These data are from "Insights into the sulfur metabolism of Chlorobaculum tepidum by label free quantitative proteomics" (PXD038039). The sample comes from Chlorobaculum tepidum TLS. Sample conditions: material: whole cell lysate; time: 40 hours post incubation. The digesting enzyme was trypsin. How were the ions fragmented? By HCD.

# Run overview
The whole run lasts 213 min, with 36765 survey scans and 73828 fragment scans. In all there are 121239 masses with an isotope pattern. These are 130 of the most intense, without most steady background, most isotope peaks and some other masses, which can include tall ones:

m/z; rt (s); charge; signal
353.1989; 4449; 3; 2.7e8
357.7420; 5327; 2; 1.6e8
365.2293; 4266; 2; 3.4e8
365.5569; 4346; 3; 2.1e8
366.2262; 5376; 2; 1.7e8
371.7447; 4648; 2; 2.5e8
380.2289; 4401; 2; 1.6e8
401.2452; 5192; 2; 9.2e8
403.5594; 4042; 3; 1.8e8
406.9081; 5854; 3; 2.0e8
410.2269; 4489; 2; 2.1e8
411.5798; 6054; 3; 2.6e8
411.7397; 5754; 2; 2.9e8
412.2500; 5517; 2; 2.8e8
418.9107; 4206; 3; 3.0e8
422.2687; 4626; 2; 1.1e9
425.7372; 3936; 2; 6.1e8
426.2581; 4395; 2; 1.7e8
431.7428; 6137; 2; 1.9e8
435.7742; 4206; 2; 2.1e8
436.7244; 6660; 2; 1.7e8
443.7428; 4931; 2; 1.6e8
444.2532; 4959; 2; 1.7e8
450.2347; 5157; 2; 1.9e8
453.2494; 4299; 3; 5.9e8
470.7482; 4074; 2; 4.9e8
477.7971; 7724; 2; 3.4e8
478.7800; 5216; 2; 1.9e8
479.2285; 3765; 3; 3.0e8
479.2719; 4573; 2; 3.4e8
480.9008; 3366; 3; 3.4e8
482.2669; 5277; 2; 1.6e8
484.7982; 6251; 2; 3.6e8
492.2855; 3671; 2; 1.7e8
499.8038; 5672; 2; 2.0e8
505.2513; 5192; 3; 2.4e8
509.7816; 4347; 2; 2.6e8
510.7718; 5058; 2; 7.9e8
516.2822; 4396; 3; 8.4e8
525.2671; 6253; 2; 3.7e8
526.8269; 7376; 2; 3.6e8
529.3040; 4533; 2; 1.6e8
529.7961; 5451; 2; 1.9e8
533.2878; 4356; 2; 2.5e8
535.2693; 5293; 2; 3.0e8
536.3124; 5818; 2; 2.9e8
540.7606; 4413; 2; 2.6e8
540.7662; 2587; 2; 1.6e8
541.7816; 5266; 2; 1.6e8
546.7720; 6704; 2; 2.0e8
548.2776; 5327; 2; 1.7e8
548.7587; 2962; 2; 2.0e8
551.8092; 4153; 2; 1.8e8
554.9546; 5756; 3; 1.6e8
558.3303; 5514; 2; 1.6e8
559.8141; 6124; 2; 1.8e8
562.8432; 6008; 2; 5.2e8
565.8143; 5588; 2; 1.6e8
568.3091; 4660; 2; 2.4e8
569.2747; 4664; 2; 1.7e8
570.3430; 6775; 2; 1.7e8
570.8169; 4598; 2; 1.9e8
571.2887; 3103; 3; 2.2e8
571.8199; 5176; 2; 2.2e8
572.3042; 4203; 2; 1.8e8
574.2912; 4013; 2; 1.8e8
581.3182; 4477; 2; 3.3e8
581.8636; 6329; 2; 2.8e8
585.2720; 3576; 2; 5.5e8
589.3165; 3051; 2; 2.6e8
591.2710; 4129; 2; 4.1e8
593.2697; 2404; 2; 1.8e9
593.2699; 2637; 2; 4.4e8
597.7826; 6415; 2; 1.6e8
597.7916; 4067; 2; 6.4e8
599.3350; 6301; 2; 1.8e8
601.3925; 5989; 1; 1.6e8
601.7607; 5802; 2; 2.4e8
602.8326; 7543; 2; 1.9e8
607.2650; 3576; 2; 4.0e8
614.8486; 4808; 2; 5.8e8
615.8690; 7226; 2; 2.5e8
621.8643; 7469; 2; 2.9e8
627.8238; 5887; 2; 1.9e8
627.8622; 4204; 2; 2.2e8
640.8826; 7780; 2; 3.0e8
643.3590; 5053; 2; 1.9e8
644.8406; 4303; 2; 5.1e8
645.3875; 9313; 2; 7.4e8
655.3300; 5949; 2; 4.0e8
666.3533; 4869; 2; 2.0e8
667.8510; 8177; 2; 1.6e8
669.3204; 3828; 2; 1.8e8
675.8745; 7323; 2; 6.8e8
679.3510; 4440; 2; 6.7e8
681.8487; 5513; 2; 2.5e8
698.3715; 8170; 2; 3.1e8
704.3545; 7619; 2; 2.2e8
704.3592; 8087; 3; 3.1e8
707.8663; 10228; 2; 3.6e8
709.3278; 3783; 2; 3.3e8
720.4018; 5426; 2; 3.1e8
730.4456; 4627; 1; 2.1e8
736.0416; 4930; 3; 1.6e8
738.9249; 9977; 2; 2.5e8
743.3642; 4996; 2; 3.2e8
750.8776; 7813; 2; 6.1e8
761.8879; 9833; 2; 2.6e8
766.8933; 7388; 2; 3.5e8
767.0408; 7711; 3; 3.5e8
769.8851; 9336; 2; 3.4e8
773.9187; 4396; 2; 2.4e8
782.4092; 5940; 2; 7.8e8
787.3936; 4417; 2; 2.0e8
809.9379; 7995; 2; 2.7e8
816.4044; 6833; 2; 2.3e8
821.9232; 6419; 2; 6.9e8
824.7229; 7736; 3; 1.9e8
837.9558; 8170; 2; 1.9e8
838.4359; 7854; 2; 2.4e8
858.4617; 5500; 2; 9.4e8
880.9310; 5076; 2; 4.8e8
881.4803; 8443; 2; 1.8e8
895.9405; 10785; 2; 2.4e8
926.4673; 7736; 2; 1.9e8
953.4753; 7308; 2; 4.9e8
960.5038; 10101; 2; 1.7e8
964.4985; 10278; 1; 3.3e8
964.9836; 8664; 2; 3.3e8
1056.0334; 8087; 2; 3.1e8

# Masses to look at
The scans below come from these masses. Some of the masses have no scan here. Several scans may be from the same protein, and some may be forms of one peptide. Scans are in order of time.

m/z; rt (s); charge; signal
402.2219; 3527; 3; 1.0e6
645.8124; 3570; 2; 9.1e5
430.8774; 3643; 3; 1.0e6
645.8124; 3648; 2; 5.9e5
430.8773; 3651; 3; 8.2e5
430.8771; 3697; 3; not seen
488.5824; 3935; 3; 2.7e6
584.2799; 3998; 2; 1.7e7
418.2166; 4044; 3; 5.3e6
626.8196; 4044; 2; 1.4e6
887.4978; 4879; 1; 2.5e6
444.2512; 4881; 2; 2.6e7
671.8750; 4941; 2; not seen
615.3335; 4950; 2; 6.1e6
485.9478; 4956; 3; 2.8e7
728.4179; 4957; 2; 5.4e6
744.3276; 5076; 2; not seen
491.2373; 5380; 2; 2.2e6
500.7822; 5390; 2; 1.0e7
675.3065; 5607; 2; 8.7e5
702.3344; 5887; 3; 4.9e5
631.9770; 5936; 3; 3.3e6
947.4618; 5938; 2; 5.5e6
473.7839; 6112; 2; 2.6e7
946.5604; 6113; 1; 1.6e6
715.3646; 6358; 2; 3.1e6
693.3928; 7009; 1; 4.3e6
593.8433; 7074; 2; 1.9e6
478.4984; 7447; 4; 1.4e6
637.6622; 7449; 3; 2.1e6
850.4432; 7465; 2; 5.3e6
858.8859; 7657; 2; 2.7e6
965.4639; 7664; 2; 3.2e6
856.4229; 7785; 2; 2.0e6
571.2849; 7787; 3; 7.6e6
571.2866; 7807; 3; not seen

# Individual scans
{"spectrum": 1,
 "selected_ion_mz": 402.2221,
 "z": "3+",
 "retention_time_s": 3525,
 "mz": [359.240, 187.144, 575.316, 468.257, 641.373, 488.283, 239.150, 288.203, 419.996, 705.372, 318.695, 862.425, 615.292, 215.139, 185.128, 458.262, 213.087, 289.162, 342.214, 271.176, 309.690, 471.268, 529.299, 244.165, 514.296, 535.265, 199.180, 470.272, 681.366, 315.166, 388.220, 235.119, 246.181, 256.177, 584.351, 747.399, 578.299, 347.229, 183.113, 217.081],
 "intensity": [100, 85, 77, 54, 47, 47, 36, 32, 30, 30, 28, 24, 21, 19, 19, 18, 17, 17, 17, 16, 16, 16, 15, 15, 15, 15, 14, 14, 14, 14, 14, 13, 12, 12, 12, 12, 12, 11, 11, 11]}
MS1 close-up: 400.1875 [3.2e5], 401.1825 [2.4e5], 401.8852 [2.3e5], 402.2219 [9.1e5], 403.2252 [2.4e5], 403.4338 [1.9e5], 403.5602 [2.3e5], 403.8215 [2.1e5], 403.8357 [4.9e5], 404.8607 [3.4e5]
Assignments: 288.203 is y2, 359.240 is y3, 488.283 is y4, 575.316 is y5, 747.399 is y7, 862.425 is y8, 215.139 is b2, 458.262 is b4, 529.299 is b5, 271.176 is y2-NH3, 342.214 is y3-NH3, 470.272 is y4-H2O, 187.144 is a2, 185.128 is int AI, 217.081 is int SE, 315.166 is int KDA
Hits:
  TLKDATSEAIR | 99%

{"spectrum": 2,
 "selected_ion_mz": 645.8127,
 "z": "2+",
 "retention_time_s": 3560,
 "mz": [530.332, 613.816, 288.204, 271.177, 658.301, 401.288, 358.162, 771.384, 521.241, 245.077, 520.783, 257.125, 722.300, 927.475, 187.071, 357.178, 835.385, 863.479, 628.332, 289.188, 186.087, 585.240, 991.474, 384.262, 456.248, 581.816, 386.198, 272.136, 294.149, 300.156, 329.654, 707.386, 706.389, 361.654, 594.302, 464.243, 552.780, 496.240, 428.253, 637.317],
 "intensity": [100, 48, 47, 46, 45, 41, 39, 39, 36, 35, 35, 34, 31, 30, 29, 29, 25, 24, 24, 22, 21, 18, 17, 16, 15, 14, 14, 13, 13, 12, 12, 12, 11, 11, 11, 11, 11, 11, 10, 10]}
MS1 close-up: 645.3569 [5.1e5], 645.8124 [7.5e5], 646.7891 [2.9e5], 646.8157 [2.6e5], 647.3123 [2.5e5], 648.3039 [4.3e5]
Assignments: 294.149 is y2, 585.240 is y5, 722.300 is y6, 361.654 is y6 2+, 835.385 is y7, 991.474 is y9, 496.240 is y9 2+, 552.780 is y10 2+, 187.071 is b2, 300.156 is b3, 357.178 is b4, 456.248 is b5, 706.389 is b7, 521.241 is y5-CH4SO, 658.301 is y6-CH4SO, 329.654 is y6-CH4SO 2+, 771.384 is y7-CH4SO, 927.475 is y9-CH4SO, 464.243 is y9-CH4SO 2+, 520.783 is y10-CH4SO 2+, 428.253 is a5, 613.816 is parent-CH4SO 2+
Hits:
  GEIGVLHGSM[Oxidation]M[Oxidation]K | 99%

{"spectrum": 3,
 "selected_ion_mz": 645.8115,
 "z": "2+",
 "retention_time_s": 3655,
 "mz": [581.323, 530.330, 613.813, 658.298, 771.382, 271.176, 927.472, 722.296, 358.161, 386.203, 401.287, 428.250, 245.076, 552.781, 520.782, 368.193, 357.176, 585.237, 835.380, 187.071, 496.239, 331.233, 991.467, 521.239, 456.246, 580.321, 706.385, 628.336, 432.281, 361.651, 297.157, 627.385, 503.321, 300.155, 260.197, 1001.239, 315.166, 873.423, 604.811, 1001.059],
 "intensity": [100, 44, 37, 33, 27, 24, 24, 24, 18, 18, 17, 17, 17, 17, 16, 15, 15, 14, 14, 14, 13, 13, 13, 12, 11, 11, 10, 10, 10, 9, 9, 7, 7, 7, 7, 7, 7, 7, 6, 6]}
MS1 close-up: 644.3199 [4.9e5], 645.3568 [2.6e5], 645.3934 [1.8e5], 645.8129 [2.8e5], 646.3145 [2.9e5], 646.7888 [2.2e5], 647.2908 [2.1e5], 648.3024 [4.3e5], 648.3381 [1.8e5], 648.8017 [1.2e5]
Same precursor as scan 2, but 2 min later. The peaks in common include that scan's b7, y5, y6, y6 2+, y7, y9, y9 2+ and y10 2+.
Assignments: 585.237 is y5, 722.296 is y6, 361.651 is y6 2+, 835.380 is y7, 991.467 is y9, 496.239 is y9 2+, 552.781 is y10 2+, 187.071 is b2, 300.155 is b3, 357.176 is b4, 456.246 is b5, 706.385 is b7, 521.239 is y5-CH4SO, 658.298 is y6-CH4SO, 771.382 is y7-CH4SO, 927.472 is y9-CH4SO, 520.782 is y10-CH4SO 2+, 428.250 is a5, 613.813 is parent-CH4SO 2+
Hits:
  GEIGVLHGSM[Oxidation]M[Oxidation]K | 99%

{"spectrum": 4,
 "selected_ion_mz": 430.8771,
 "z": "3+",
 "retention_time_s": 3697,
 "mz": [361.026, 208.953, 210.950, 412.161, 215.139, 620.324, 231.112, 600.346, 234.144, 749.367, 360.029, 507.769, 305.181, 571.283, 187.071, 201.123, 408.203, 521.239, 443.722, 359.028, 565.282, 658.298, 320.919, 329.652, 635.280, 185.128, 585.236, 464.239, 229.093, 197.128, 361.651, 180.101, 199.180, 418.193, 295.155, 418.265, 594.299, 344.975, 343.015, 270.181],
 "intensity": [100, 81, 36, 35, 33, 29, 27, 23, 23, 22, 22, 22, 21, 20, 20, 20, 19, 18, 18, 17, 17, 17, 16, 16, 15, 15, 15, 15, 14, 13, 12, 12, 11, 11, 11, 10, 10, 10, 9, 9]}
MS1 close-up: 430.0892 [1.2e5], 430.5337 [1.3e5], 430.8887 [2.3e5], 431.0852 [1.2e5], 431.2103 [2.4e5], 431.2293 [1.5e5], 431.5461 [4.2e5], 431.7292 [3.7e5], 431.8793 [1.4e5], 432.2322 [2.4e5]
Same neutral mass as scan 3, at another charge. Recurring here: scan 3's b2, y5 and y6 2+.
Assignments: 585.236 is y5, 361.651 is y6 2+, 418.193 is y7 2+, 187.071 is b2, 521.239 is y5-CH4SO, 658.298 is y6-CH4SO, 329.652 is y6-CH4SO 2+
Hits:
  GEIGVLHGSM[Oxidation]M[Oxidation]K | 90%

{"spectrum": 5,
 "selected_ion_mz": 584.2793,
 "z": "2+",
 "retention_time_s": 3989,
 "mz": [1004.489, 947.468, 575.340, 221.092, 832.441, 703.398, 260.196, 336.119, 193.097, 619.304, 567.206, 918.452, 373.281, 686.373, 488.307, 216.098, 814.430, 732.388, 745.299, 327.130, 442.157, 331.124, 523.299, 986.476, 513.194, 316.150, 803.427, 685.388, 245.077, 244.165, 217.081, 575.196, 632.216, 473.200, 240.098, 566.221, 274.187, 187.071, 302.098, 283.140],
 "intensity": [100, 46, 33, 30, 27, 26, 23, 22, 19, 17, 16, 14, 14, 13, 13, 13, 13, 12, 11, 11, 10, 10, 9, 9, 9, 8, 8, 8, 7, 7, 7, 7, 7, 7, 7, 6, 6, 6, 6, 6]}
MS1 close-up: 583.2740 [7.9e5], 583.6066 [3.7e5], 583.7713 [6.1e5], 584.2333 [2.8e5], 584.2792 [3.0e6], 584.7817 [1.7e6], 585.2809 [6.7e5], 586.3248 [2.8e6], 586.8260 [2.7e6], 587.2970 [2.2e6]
Assignments: 260.196 is y2, 373.281 is y3, 488.307 is y4, 575.340 is y5, 703.398 is y6, 832.441 is y7, 947.468 is y8, 1004.489 is y9, 221.092 is b2, 336.119 is b3, 685.388 is y6-H2O, 686.373 is y6-NH3, 814.430 is y7-H2O, 986.476 is y9-H2O, 193.097 is a2, 216.098 is int QS, 217.081 is int DE-CO, 245.077 is int DE, 302.098 is int GDE, 316.150 is int SDI, 331.124 is int QSD
Hits:
  YGDEQSDILK | 99%
Probable second peptide in the scan: M[Oxidation]TDALSEEVR, 2+, precursor 583.77. Ions: 274.187 is y2, 619.304 is y5, 732.388 is y6, 803.427 is y7, 918.452 is y8

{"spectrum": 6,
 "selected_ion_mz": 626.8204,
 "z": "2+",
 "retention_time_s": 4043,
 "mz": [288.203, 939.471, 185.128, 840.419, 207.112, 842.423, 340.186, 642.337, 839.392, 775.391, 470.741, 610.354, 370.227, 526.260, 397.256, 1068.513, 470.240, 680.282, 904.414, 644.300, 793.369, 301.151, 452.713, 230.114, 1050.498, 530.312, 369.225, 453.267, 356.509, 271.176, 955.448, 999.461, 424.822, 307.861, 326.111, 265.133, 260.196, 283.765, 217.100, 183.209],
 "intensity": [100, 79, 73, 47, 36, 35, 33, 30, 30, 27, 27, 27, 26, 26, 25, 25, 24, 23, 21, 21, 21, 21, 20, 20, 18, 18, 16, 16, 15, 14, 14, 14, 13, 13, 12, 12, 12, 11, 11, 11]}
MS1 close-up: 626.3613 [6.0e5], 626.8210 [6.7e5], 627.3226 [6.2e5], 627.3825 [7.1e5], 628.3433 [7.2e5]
Assignments: 260.196 is y2, 397.256 is y3, 642.337 is y5, 842.423 is y7, 939.471 is y8, 470.240 is y8 2+, 1068.513 is y9, 185.128 is b2, 1050.498 is y9-H2O, 340.186 is int IEP, 680.282 is int PAEMNH, 470.741 is y8 2+ 13C
Hits:
  AIEPAEMNHIK | 99%

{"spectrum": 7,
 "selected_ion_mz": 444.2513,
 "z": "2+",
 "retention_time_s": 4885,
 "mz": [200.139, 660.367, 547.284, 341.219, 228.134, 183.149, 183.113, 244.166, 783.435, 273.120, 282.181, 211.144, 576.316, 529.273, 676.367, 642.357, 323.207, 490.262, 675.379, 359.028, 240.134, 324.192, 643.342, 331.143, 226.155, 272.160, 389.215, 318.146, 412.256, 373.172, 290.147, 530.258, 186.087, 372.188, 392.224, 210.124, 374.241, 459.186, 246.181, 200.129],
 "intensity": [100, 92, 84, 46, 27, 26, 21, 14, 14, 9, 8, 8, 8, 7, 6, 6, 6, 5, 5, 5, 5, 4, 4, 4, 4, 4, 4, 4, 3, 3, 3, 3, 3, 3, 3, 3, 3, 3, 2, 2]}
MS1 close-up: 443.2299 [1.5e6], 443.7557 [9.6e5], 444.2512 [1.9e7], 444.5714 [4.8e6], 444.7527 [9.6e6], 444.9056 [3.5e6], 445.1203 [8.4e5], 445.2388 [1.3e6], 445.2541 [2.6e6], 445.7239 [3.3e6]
Assignments: 290.147 is y2, 389.215 is y3, 490.262 is y4, 547.284 is y5, 660.367 is y6, 228.134 is b2, 341.219 is b3, 273.120 is y2-NH3, 372.188 is y3-NH3, 529.273 is y5-H2O, 530.258 is y5-NH3, 642.357 is y6-H2O, 643.342 is y6-NH3, 210.124 is b2-H2O, 323.207 is b3-H2O, 324.192 is b3-NH3, 200.139 is a2, 272.160 is int LGT, 373.172 is int GTVD
Hits:
  NLLGTVDR | 99%

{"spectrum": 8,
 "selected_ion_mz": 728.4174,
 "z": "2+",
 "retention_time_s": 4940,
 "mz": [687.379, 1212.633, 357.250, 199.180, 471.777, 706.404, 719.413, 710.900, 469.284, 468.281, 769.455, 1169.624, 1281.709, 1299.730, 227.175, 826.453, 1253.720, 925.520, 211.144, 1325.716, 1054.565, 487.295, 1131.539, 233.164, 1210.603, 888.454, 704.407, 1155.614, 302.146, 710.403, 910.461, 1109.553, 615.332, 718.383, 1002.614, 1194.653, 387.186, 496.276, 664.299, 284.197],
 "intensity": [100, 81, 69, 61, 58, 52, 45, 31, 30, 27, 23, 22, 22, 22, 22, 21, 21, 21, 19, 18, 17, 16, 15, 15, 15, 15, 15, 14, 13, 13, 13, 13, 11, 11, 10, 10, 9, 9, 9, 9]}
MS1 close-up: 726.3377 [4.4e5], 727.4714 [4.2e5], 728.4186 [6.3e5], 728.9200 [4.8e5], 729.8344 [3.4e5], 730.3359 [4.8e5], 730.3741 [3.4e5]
Assignments: 687.379 is y7, 471.777 is y9 2+, 615.332 is y12 2+, 227.175 is b2, 284.197 is b3, 769.455 is b7, 1281.709 is b13, 302.146 is y3-NH3, 826.453 is y8-NH3, 925.520 is y9-NH3, 1054.565 is y10-NH3, 1155.614 is y11-NH3, 1212.633 is y12-NH3, 1325.716 is y13-NH3, 496.276 is b5-H2O, 199.180 is a2, 1253.720 is a13, 719.413 is parent-H2O 2+, 387.186 is int GTEV
Hits:
  LLGTEVRPVTAGSR | 90%

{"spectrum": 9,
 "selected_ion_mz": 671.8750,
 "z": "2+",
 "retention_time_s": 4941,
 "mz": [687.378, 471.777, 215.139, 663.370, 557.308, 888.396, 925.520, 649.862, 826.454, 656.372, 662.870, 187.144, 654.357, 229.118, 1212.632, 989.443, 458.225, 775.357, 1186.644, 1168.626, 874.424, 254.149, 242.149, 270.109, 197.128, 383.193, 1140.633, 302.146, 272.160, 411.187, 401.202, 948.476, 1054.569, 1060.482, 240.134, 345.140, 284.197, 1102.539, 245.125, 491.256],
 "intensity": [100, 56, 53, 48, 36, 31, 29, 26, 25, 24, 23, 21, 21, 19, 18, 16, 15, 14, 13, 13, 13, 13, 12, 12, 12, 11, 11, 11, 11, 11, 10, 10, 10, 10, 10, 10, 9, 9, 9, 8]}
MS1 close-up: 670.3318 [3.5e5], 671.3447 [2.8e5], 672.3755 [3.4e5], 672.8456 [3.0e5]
Compared with scan 8, this peptide measures about 113.08 Da lighter. Shared peaks include that scan's y7 and y9 2+. Moved by the same mass: that scan's b7 to 656.372 (b6 here), b13 to 1168.626 (b12 here).
Assignments: 491.256 is y5, 687.378 is y7, 471.777 is y9 2+, 272.160 is b3, 401.202 is b4, 656.372 is b6, 1168.626 is b12, 245.125 is y2-NH3, 302.146 is y3-NH3, 826.454 is y8-NH3, 925.520 is y9-NH3, 1054.569 is y10-NH3, 1212.632 is y12-NH3, 254.149 is b3-H2O, 383.193 is b4-H2O, 1140.633 is a12, 662.870 is parent-H2O 2+, 197.128 is int PV, 229.118 is int EV
Hits:
  LGTEVRPVTAGSR | 90%

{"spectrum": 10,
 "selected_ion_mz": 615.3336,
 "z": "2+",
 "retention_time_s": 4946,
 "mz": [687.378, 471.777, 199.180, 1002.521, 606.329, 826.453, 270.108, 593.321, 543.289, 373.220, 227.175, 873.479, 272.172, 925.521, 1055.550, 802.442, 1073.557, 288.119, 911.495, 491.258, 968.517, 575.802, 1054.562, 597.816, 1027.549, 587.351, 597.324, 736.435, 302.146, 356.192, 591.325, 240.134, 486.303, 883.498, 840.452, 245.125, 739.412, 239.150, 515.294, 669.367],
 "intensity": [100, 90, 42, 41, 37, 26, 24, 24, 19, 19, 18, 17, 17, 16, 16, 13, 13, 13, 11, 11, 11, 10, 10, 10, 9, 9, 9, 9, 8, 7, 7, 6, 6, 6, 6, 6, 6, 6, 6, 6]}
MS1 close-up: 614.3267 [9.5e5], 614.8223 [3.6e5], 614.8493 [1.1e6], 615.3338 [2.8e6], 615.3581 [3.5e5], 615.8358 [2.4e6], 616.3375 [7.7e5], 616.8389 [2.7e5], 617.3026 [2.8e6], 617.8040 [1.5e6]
Compared with scan 9, this peptide measures about 113.08 Da lighter. Shared peaks include scan 9's y5, y7 and y9 2+. Shifted by that mass: scan 9's b4 to 288.119 (b3 here), b6 to 543.289 (b5 here), b12 to 1055.550 (b11 here).
Assignments: 491.258 is y5, 687.378 is y7, 471.777 is y9 2+, 288.119 is b3, 543.289 is b5, 739.412 is b7, 840.452 is b8, 911.495 is b9, 968.517 is b10, 1055.550 is b11, 245.125 is y2-NH3, 302.146 is y3-NH3, 669.367 is y7-H2O, 826.453 is y8-NH3, 925.521 is y9-NH3, 1054.562 is y10-NH3, 270.108 is b3-H2O, 515.294 is a5, 883.498 is a9, 1027.549 is a11, 606.329 is parent-H2O 2+
Hits:
  GTEVRPVTAGSR | 99%

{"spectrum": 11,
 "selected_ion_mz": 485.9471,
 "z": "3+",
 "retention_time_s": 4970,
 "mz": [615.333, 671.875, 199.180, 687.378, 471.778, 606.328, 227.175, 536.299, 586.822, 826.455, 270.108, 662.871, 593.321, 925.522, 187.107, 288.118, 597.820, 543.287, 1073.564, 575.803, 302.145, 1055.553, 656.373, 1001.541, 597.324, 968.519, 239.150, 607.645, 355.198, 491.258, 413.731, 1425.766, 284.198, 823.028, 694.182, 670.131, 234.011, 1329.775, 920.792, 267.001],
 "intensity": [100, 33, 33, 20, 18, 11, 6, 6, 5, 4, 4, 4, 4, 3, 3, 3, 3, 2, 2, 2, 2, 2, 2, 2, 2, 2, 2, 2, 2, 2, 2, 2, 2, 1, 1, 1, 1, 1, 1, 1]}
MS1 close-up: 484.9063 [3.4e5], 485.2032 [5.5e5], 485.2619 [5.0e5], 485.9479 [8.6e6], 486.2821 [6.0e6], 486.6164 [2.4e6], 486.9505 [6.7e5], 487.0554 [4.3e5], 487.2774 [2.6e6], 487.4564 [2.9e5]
Same neutral mass as scan 8, at another charge. Recurring here: that scan's b2, b3, y7, y9 2+ and y12 2+.
Assignments: 491.258 is y5, 687.378 is y7, 471.778 is y9 2+, 536.299 is y10 2+, 586.822 is y11 2+, 615.333 is y12 2+, 671.875 is y13 2+, 227.175 is b2, 284.198 is b3, 302.145 is y3-NH3, 826.455 is y8-NH3, 413.731 is y8-NH3 2+, 925.522 is y9-NH3, 606.328 is y12-H2O 2+, 662.871 is y13-H2O 2+, 199.180 is a2, 270.108 is int GTE-H2O, 288.118 is int GTE
Hits:
  LLGTEVRPVTAGSR | 99%

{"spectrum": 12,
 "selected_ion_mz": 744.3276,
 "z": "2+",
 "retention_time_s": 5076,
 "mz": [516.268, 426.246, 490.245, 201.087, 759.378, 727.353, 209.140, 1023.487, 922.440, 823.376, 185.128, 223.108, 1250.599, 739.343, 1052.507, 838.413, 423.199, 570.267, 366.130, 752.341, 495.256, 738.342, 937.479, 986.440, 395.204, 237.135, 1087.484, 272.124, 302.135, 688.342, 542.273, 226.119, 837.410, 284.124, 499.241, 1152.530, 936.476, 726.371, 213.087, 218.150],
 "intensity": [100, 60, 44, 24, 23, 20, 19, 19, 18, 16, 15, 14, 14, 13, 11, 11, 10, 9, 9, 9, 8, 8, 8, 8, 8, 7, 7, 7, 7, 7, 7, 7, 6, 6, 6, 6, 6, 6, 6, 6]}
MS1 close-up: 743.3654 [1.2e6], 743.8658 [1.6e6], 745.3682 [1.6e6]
Assignments: 490.245 is y4, 752.341 is y6, 823.376 is y7, 986.440 is y8, 1087.484 is y9, 201.087 is b2, 272.124 is b3, 426.246 is y4-CH4SO, 688.342 is y6-CH4SO, 759.378 is y7-CH4SO, 922.440 is y8-CH4SO, 1023.487 is y9-CH4SO, 1152.530 is y10-CH4SO
Hits:
  EAAETYAFDPAM[Oxidation]R | 99%
Probable second peptide in the scan: LASYDVVNEGGYAK, 2+, precursor 743.36. Ions: 185.128 is b2, 218.150 is y2, 495.256 is y5, 738.342 is y7, 837.410 is y8, 936.476 is y9

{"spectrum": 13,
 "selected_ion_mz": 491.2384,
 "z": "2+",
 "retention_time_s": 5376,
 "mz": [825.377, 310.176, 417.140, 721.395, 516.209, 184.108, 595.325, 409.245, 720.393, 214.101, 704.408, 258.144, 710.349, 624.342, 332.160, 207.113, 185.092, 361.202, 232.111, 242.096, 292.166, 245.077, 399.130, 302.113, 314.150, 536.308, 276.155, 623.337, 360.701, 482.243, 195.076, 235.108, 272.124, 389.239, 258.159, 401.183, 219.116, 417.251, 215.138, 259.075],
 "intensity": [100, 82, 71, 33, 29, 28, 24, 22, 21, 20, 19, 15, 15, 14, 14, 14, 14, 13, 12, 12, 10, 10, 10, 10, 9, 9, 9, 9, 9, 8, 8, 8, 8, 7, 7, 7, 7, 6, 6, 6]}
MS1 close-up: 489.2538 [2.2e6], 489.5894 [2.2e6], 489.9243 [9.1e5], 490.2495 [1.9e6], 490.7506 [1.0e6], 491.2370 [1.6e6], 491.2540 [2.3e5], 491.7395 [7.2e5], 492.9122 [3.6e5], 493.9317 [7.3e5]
Assignments: 310.176 is y2, 409.245 is y3, 595.325 is y4, 710.349 is y5, 825.377 is y6, 272.124 is b3, 292.166 is y2-H2O, 401.183 is int DWV, 417.140 is int DDW, 516.209 is int VDDW
Hits:
  GVDDWVYK | 99%
Probable second peptide in the scan: QMPSFIEK, 2+, precursor 490.25. Ions: 276.155 is y2, 389.239 is y3, 536.308 is y4, 623.337 is y5, 720.393 is y6

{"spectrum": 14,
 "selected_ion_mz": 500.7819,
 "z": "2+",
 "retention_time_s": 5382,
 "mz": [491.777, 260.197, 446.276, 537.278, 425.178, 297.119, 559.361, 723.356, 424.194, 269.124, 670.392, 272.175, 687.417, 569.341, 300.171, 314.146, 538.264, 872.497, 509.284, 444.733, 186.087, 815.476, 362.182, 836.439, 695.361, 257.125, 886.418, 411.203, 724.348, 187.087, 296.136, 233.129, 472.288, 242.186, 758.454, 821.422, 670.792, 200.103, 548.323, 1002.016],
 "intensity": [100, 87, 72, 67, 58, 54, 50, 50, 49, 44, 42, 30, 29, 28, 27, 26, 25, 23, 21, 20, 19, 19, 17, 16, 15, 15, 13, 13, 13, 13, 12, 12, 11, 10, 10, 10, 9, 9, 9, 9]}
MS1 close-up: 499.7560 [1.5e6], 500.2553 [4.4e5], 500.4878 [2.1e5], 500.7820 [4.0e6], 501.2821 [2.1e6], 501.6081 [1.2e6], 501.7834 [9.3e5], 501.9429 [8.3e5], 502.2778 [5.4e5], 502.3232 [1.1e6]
Assignments: 260.197 is y2, 446.276 is y3, 559.361 is y4, 687.417 is y5, 758.454 is y6, 815.476 is y7, 872.497 is y8, 186.087 is b2, 314.146 is b4, 242.186 is y2-H2O, 670.392 is y5-NH3, 296.136 is b4-H2O, 297.119 is b4-NH3, 424.194 is b5-H2O, 425.178 is b5-NH3, 537.278 is b6-H2O, 538.264 is b6-NH3, 723.356 is b7-H2O, 836.439 is b8-H2O, 491.777 is parent-H2O 2+, 200.103 is int AQ, 257.125 is int GAQ, 272.175 is int IW-CO, 300.171 is int IW
Hits:
  QGGAQIWLK | 99%

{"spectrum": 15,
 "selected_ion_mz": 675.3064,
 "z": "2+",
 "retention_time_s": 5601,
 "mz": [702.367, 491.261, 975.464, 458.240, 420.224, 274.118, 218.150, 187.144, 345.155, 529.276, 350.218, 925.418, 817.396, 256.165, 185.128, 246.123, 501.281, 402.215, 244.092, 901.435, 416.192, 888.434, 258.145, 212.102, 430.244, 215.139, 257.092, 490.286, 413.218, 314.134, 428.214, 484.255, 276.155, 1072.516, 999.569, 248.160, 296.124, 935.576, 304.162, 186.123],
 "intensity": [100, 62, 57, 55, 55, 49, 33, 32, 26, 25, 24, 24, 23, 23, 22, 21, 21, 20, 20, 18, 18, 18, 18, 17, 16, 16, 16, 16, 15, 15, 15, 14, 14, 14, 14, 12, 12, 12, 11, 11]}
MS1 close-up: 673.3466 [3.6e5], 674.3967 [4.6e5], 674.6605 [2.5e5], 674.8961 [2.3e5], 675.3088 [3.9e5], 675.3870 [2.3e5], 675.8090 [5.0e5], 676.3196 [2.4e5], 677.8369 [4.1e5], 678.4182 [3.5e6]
Assignments: 276.155 is y2, 490.286 is y4, 702.367 is y6, 817.396 is y7, 888.434 is y8, 975.464 is y9, 258.145 is y2-H2O, 296.124 is int PDT-H2O, 314.134 is int PDT, 345.155 is int WSA
Hits:
  GMWSADPDTIEK | 99%

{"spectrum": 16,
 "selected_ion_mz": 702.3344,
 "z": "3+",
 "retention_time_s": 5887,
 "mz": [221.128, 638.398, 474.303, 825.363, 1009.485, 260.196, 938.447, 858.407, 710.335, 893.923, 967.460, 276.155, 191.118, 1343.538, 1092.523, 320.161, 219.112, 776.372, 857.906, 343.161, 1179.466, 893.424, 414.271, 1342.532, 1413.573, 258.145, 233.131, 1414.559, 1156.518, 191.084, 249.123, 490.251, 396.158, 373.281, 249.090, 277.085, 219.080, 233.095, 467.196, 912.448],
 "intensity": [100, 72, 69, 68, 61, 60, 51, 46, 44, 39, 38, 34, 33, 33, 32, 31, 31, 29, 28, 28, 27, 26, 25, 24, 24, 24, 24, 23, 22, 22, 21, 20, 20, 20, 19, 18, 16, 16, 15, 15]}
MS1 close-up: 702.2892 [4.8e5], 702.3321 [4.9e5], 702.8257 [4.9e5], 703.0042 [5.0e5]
Assignments: 260.196 is y2, 373.281 is y3, 776.372 is y14 2+, 857.906 is y15 2+, 893.424 is y16 2+, 320.161 is b3, 938.447 is b9, 858.407 is y15 2+ 13C, 893.923 is y16 2+ 13C
Hits:
  TAFAYGGNRYGDEQSDILK | 90%
Probable second peptide in the scan: TFM[Oxidation]ALDGYDVEK, 2+, precursor 702.82. Ions: 249.123 is b2, 276.155 is y2, 396.158 is b3, 467.196 is b4, 490.251 is y4, 710.335 is y6, 825.363 is y7, 1009.485 is y9, 1156.518 is y10

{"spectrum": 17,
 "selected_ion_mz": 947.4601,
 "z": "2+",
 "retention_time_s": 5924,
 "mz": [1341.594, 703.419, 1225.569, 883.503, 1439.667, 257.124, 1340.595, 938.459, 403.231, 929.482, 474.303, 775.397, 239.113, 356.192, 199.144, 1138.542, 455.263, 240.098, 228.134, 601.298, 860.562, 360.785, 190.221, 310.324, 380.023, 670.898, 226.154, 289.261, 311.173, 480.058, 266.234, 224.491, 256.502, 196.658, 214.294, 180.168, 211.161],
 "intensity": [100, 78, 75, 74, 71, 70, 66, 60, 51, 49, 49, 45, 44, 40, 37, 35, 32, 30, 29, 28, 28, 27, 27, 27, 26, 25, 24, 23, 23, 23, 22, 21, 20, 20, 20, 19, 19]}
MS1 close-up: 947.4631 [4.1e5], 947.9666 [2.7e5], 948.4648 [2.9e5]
Assignments: 403.231 is y3, 775.397 is y7, 938.459 is y8, 1138.542 is y10, 1225.569 is y11, 1340.595 is y12, 1439.667 is y13, 199.144 is b2, 455.263 is b4, 356.192 is int VQQ, 1341.594 is y12 13C
Hits:
  VVQQVDSAEYGISDIDR | 99%

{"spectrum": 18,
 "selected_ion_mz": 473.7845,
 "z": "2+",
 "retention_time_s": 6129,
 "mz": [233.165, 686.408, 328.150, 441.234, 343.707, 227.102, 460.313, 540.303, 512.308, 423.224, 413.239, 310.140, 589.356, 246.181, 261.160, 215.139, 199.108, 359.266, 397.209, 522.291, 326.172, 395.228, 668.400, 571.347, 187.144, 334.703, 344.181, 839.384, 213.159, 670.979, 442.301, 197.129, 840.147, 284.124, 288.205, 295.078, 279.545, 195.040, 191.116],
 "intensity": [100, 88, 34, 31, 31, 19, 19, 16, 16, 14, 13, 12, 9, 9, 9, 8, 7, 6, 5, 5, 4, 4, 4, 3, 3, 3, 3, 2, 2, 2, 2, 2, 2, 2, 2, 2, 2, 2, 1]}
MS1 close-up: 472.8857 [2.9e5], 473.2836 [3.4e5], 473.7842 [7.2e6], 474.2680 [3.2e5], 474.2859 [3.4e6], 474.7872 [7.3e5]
Assignments: 246.181 is y2, 359.266 is y3, 460.313 is y4, 589.356 is y5, 686.408 is y6, 343.707 is y6 2+, 261.160 is b2, 442.301 is y4-H2O, 571.347 is y5-H2O, 668.400 is y6-H2O, 334.703 is y6-H2O 2+, 233.165 is a2, 187.144 is int TL-CO, 197.129 is int TL-H2O, 199.108 is int PE-CO, 213.159 is int LV, 215.139 is int TL, 227.102 is int PE, 310.140 is int PET-H2O, 326.172 is int ETL-H2O, 328.150 is int PET, 344.181 is int ETL, 441.234 is int IPET, 540.303 is int PETLV
Hits:
  FIPETLVK | 99%

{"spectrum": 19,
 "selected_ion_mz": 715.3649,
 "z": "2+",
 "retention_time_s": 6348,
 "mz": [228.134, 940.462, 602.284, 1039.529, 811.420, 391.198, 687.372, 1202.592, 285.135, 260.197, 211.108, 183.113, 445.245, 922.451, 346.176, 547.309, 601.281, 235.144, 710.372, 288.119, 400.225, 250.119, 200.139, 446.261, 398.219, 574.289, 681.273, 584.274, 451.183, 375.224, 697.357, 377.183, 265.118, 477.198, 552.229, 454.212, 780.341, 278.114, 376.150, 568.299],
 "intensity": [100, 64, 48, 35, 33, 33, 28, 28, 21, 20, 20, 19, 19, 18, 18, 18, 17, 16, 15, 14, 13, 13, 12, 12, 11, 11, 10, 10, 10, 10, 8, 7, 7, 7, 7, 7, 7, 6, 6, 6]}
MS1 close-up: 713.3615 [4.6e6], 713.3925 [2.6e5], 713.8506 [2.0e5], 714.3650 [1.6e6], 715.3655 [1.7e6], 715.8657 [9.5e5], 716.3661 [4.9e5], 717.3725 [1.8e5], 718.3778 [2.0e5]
Assignments: 260.197 is y2, 375.224 is y3, 446.261 is y4, 547.309 is y5, 710.372 is y6, 811.420 is y7, 940.462 is y8, 1039.529 is y9, 1202.592 is y10, 228.134 is b2, 391.198 is b3, 922.451 is y8-H2O, 211.108 is b2-NH3, 602.284 is b5-NH3, 200.139 is a2, 250.119 is int NY-CO, 265.118 is int TY, 278.114 is int NY, 288.119 is int TAD, 377.183 is int NYV, 451.183 is int YTAD
Hits:
  LNYVETYTADIK | 99%

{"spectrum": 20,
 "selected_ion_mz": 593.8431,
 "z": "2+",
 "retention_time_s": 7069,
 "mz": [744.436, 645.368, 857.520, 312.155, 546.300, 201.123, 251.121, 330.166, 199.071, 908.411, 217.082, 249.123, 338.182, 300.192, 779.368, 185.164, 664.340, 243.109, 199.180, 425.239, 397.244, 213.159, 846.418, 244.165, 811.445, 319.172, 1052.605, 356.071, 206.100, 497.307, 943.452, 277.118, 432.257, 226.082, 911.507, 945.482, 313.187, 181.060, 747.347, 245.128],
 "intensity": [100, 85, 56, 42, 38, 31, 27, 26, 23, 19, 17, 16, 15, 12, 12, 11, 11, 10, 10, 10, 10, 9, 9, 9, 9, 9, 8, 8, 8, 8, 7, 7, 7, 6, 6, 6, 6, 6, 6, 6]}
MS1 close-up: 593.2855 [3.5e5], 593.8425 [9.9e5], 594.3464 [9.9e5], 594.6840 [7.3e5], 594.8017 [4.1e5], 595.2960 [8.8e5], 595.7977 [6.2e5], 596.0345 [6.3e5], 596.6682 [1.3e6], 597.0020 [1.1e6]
Assignments: 319.172 is y3, 432.257 is y4, 546.300 is y5, 645.368 is y6, 744.436 is y7, 857.520 is y8, 217.082 is b2, 330.166 is b3, 199.071 is b2-H2O, 312.155 is b3-H2O, 425.239 is b4-H2O, 185.164 is int IV-CO, 201.123 is int SI, 213.159 is int IV, 313.187 is int VVN
Hits:
  ESIIVVNLSGR | 99%

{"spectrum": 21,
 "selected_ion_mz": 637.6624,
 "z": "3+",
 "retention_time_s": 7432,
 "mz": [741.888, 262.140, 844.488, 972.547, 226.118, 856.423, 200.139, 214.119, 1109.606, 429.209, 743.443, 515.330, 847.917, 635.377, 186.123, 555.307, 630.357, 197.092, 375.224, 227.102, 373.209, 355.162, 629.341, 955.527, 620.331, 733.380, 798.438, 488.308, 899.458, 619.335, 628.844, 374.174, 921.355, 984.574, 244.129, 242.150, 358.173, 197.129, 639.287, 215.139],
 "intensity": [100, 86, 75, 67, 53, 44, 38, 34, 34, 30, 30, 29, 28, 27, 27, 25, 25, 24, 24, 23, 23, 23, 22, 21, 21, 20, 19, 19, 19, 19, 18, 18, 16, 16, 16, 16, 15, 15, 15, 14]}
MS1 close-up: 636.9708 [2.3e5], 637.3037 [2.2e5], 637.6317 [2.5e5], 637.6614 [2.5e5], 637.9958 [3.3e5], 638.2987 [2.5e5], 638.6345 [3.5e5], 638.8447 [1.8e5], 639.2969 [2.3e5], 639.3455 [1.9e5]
Assignments: 515.330 is y4, 630.357 is y5, 743.443 is y6, 844.488 is y7, 972.547 is y8, 1109.606 is y9, 555.307 is y9 2+, 628.844 is y10 2+, 741.888 is y12 2+, 856.423 is y14 2+, 200.139 is b2, 429.209 is b4, 955.527 is y8-NH3, 620.331 is y10-NH3 2+, 733.380 is y12-NH3 2+, 847.917 is y14-NH3 2+, 197.129 is int TL-H2O, 215.139 is int TL, 227.102 is int PE, 358.173 is int KND, 374.174 is int PEF, 639.287 is int PEFHQ, 629.341 is y10 2+ 13C
Hits:
  AKNDPEFHQTLDNLLR | 99%

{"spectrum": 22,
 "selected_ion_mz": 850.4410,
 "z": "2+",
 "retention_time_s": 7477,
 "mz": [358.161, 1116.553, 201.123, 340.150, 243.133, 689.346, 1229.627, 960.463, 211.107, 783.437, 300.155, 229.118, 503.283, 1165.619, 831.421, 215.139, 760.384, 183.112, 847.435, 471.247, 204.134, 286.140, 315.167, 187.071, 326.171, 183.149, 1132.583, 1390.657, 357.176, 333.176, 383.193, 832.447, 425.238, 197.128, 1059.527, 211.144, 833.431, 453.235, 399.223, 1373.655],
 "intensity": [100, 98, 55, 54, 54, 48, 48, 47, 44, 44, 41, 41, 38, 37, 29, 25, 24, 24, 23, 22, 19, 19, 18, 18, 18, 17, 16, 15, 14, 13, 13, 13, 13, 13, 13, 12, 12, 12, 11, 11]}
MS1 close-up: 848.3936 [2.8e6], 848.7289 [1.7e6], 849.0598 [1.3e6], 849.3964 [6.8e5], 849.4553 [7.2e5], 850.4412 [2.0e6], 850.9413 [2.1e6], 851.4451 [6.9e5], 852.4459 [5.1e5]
Assignments: 204.134 is y2, 333.176 is y3, 503.283 is y5, 689.346 is y7, 760.384 is y8, 831.421 is y9, 960.463 is y10, 1059.527 is y11, 1116.553 is y12, 1229.627 is y13, 229.118 is b2, 358.161 is b3, 471.247 is b4, 315.167 is y3-H2O, 211.107 is b2-H2O, 340.150 is b3-H2O, 453.235 is b4-H2O, 201.123 is a2, 187.071 is int GE, 215.139 is int EL-CO, 243.133 is int EL, 286.140 is int GVE, 300.155 is int VEA, 357.176 is int GVEA, 399.223 is int IGVE
Hits:
  EVELIGVEAAGEGLEGK | 99%

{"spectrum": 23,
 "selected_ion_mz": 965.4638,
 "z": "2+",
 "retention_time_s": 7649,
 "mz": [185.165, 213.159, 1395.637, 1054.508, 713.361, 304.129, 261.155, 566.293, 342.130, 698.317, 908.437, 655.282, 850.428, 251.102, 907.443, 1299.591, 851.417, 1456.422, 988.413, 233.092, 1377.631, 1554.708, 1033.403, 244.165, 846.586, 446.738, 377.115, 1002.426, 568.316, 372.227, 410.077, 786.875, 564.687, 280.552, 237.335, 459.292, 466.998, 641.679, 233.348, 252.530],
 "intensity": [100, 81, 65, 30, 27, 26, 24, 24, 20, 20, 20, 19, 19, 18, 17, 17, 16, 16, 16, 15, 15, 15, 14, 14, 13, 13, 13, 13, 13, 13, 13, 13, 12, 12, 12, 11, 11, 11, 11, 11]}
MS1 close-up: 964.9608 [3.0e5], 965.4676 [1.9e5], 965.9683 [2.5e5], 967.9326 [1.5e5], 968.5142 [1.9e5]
Assignments: 261.155 is y3, 566.293 is y6, 713.361 is y7, 850.428 is y8, 907.443 is y9, 1054.508 is y10, 1395.637 is y13, 698.317 is y13 2+, 213.159 is b2, 1377.631 is y13-H2O, 185.165 is a2, 233.092 is int YS-H2O, 251.102 is int YS, 342.130 is int PDE
Hits:
  VIYSAPDEFGHFGTFGGK selected as M+1 | 90%

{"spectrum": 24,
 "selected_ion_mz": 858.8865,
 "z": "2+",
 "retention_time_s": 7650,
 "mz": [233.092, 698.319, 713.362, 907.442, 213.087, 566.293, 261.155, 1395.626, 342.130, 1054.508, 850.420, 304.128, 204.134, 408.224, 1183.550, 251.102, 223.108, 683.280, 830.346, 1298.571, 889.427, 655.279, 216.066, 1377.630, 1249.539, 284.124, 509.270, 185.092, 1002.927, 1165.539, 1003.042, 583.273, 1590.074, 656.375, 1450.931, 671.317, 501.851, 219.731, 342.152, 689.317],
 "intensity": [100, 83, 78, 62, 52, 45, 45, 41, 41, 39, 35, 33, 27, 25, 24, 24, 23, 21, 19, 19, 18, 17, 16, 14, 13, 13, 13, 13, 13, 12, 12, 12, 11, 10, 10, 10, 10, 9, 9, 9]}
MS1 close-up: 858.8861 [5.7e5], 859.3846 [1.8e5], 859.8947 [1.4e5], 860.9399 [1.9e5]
Assignments: 204.134 is y2, 261.155 is y3, 408.224 is y4, 509.270 is y5, 566.293 is y6, 713.362 is y7, 850.420 is y8, 907.442 is y9, 1054.508 is y10, 1183.550 is y11, 1298.571 is y12, 1395.626 is y13, 698.319 is y13 2+, 251.102 is b2, 655.279 is b12 2+, 889.427 is y9-H2O, 1165.539 is y11-H2O, 583.273 is y11-H2O 2+, 1377.630 is y13-H2O, 689.317 is y13-H2O 2+, 233.092 is b2-H2O, 304.128 is b3-H2O, 223.108 is a2, 185.092 is int PD-CO, 213.087 is int PD, 284.124 is int APD, 342.130 is int PDE, 683.280 is int PDEFGH
Hits:
  YSAPDEFGHFGTFGGK | 99%

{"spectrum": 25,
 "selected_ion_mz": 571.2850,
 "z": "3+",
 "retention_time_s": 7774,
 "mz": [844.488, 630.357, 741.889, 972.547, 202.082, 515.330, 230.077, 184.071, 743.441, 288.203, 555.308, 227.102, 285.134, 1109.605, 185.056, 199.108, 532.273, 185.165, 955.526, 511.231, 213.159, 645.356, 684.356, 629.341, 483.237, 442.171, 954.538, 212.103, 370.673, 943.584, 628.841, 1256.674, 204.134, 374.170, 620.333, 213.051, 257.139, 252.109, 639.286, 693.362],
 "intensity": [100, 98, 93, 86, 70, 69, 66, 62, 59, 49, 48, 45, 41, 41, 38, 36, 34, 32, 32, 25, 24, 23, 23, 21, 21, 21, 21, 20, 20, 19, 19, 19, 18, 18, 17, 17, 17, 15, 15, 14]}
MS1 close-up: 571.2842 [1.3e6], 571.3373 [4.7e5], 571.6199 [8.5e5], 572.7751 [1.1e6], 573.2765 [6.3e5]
Against scan 21, the neutral mass is about 199.13 Da lighter. Recurring here: that scan's y5, y6, y7, y8, y9, y9 2+, y10 2+ and y12 2+. Shifted by that mass: scan 21's b4 to 230.077 (b2 here).
Assignments: 288.203 is y2, 515.330 is y4, 630.357 is y5, 743.441 is y6, 844.488 is y7, 972.547 is y8, 1109.605 is y9, 555.308 is y9 2+, 1256.674 is y10, 628.841 is y10 2+, 693.362 is y11 2+, 741.889 is y12 2+, 230.077 is b2, 954.538 is y8-H2O, 955.526 is y8-NH3, 620.333 is y10-NH3 2+, 684.356 is y11-H2O 2+, 213.051 is b2-NH3, 202.082 is a2, 199.108 is int PE-CO, 227.102 is int PE, 257.139 is int FH-CO, 285.134 is int FH, 374.170 is int PEF, 511.231 is int PEFH, 639.286 is int PEFHQ, 629.341 is y10 2+ 13C
Hits:
  NDPEFHQTLDNLLR | 99%

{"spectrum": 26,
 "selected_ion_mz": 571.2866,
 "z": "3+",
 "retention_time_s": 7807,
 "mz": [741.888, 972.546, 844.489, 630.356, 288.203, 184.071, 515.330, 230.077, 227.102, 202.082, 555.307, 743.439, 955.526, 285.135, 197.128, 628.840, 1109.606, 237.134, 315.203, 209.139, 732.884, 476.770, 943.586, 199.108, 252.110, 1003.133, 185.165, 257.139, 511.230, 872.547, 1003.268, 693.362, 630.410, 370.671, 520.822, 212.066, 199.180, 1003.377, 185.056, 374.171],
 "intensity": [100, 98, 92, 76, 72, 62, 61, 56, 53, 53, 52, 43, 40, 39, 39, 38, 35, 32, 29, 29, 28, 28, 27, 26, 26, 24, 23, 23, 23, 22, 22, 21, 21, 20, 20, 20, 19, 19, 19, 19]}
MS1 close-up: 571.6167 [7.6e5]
Same precursor as scan 25. Shared peaks include scan 25's y6, y7, y8, y9, y9 2+, y10 2+, y11 2+ and y12 2+.
Assignments: 288.203 is y2, 515.330 is y4, 630.356 is y5, 743.439 is y6, 844.489 is y7, 972.546 is y8, 1109.606 is y9, 555.307 is y9 2+, 628.840 is y10 2+, 693.362 is y11 2+, 741.888 is y12 2+, 230.077 is b2, 955.526 is y8-NH3, 732.884 is y12-H2O 2+, 212.066 is b2-H2O, 202.082 is a2, 199.108 is int PE-CO, 227.102 is int PE, 257.139 is int FH-CO, 285.135 is int FH, 374.171 is int PEF, 511.230 is int PEFH
Hits:
  NDPEFHQTLDNLLR | 99%

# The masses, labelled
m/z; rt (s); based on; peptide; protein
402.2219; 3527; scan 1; TLKDATSEAIR; trpB-1
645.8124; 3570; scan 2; GEIGVLHGSM[Oxidation]M[Oxidation]K; trpB-1
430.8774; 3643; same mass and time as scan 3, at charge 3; GEIGVLHGSM[Oxidation]M[Oxidation]K; trpB-1
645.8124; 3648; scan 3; GEIGVLHGSM[Oxidation]M[Oxidation]K; trpB-1
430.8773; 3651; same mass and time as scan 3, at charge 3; GEIGVLHGSM[Oxidation]M[Oxidation]K; trpB-1
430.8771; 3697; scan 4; GEIGVLHGSM[Oxidation]M[Oxidation]K; trpB-1
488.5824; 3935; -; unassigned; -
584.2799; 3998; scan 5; YGDEQSDILK; magnesium chelatase (H2VFJ5)
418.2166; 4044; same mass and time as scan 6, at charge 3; AIEPAEMNHIK; magnesium chelatase (H2VFJ5)
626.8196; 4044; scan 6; AIEPAEMNHIK; magnesium chelatase (H2VFJ5)
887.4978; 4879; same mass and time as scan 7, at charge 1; NLLGTVDR; magnesium chelatase (H2VFJ5)
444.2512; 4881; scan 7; NLLGTVDR; magnesium chelatase (H2VFJ5)
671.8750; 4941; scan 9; LGTEVRPVTAGSR; trpB-1
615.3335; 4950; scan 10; GTEVRPVTAGSR; trpB-1
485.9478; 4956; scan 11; LLGTEVRPVTAGSR; trpB-1
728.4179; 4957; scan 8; LLGTEVRPVTAGSR; trpB-1
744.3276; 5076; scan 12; EAAETYAFDPAM[Oxidation]R; magnesium chelatase (H2VFJ5)
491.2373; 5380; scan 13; GVDDWVYK; magnesium chelatase (H2VFJ5)
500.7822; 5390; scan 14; QGGAQIWLK; trpB-1
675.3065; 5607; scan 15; GMWSADPDTIEK; magnesium chelatase (H2VFJ5)
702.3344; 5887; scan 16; TAFAYGGNRYGDEQSDILK; magnesium chelatase (H2VFJ5)
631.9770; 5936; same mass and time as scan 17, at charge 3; VVQQVDSAEYGISDIDR; magnesium chelatase (H2VFJ5)
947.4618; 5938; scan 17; VVQQVDSAEYGISDIDR; magnesium chelatase (H2VFJ5)
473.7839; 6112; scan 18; FIPETLVK; trpB-1
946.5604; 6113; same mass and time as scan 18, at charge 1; FIPETLVK; trpB-1
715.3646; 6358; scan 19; LNYVETYTADIK; magnesium chelatase (H2VFJ5)
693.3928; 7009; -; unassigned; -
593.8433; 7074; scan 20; ESIIVVNLSGR; trpB-1
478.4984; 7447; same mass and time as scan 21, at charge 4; AKNDPEFHQTLDNLLR; trpB-1
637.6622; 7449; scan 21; AKNDPEFHQTLDNLLR; trpB-1
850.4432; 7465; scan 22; EVELIGVEAAGEGLEGK; trpB-1
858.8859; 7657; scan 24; YSAPDEFGHFGTFGGK; trpB-1
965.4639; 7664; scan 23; VIYSAPDEFGHFGTFGGK selected as M+1; trpB-1
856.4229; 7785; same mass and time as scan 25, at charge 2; NDPEFHQTLDNLLR; trpB-1
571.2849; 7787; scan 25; NDPEFHQTLDNLLR; trpB-1
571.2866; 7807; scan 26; NDPEFHQTLDNLLR; trpB-1

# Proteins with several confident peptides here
- Scans 1, 2, 3, 4, 8, 9, 10, 11, 14, 18, 20, 21, 22, 23, 24, 25 and 26: 13 peptides of Tryptophan synthase beta chain (trpB-1, Q8KF11). These scans cover residues 5-30, 42-57, 76-84, 159-183, 258-274, 282-293 and 376-386 of its 400 residues.
- Scans 5, 6, 7, 12, 13, 15, 16, 17 and 19: 9 peptides of magnesium chelatase (CT1955, H2VFJ5). These scans cover residues 1027-1037, 1092-1135, 1159-1170, 1222-1242 and 1267-1278 of its 1295 residues.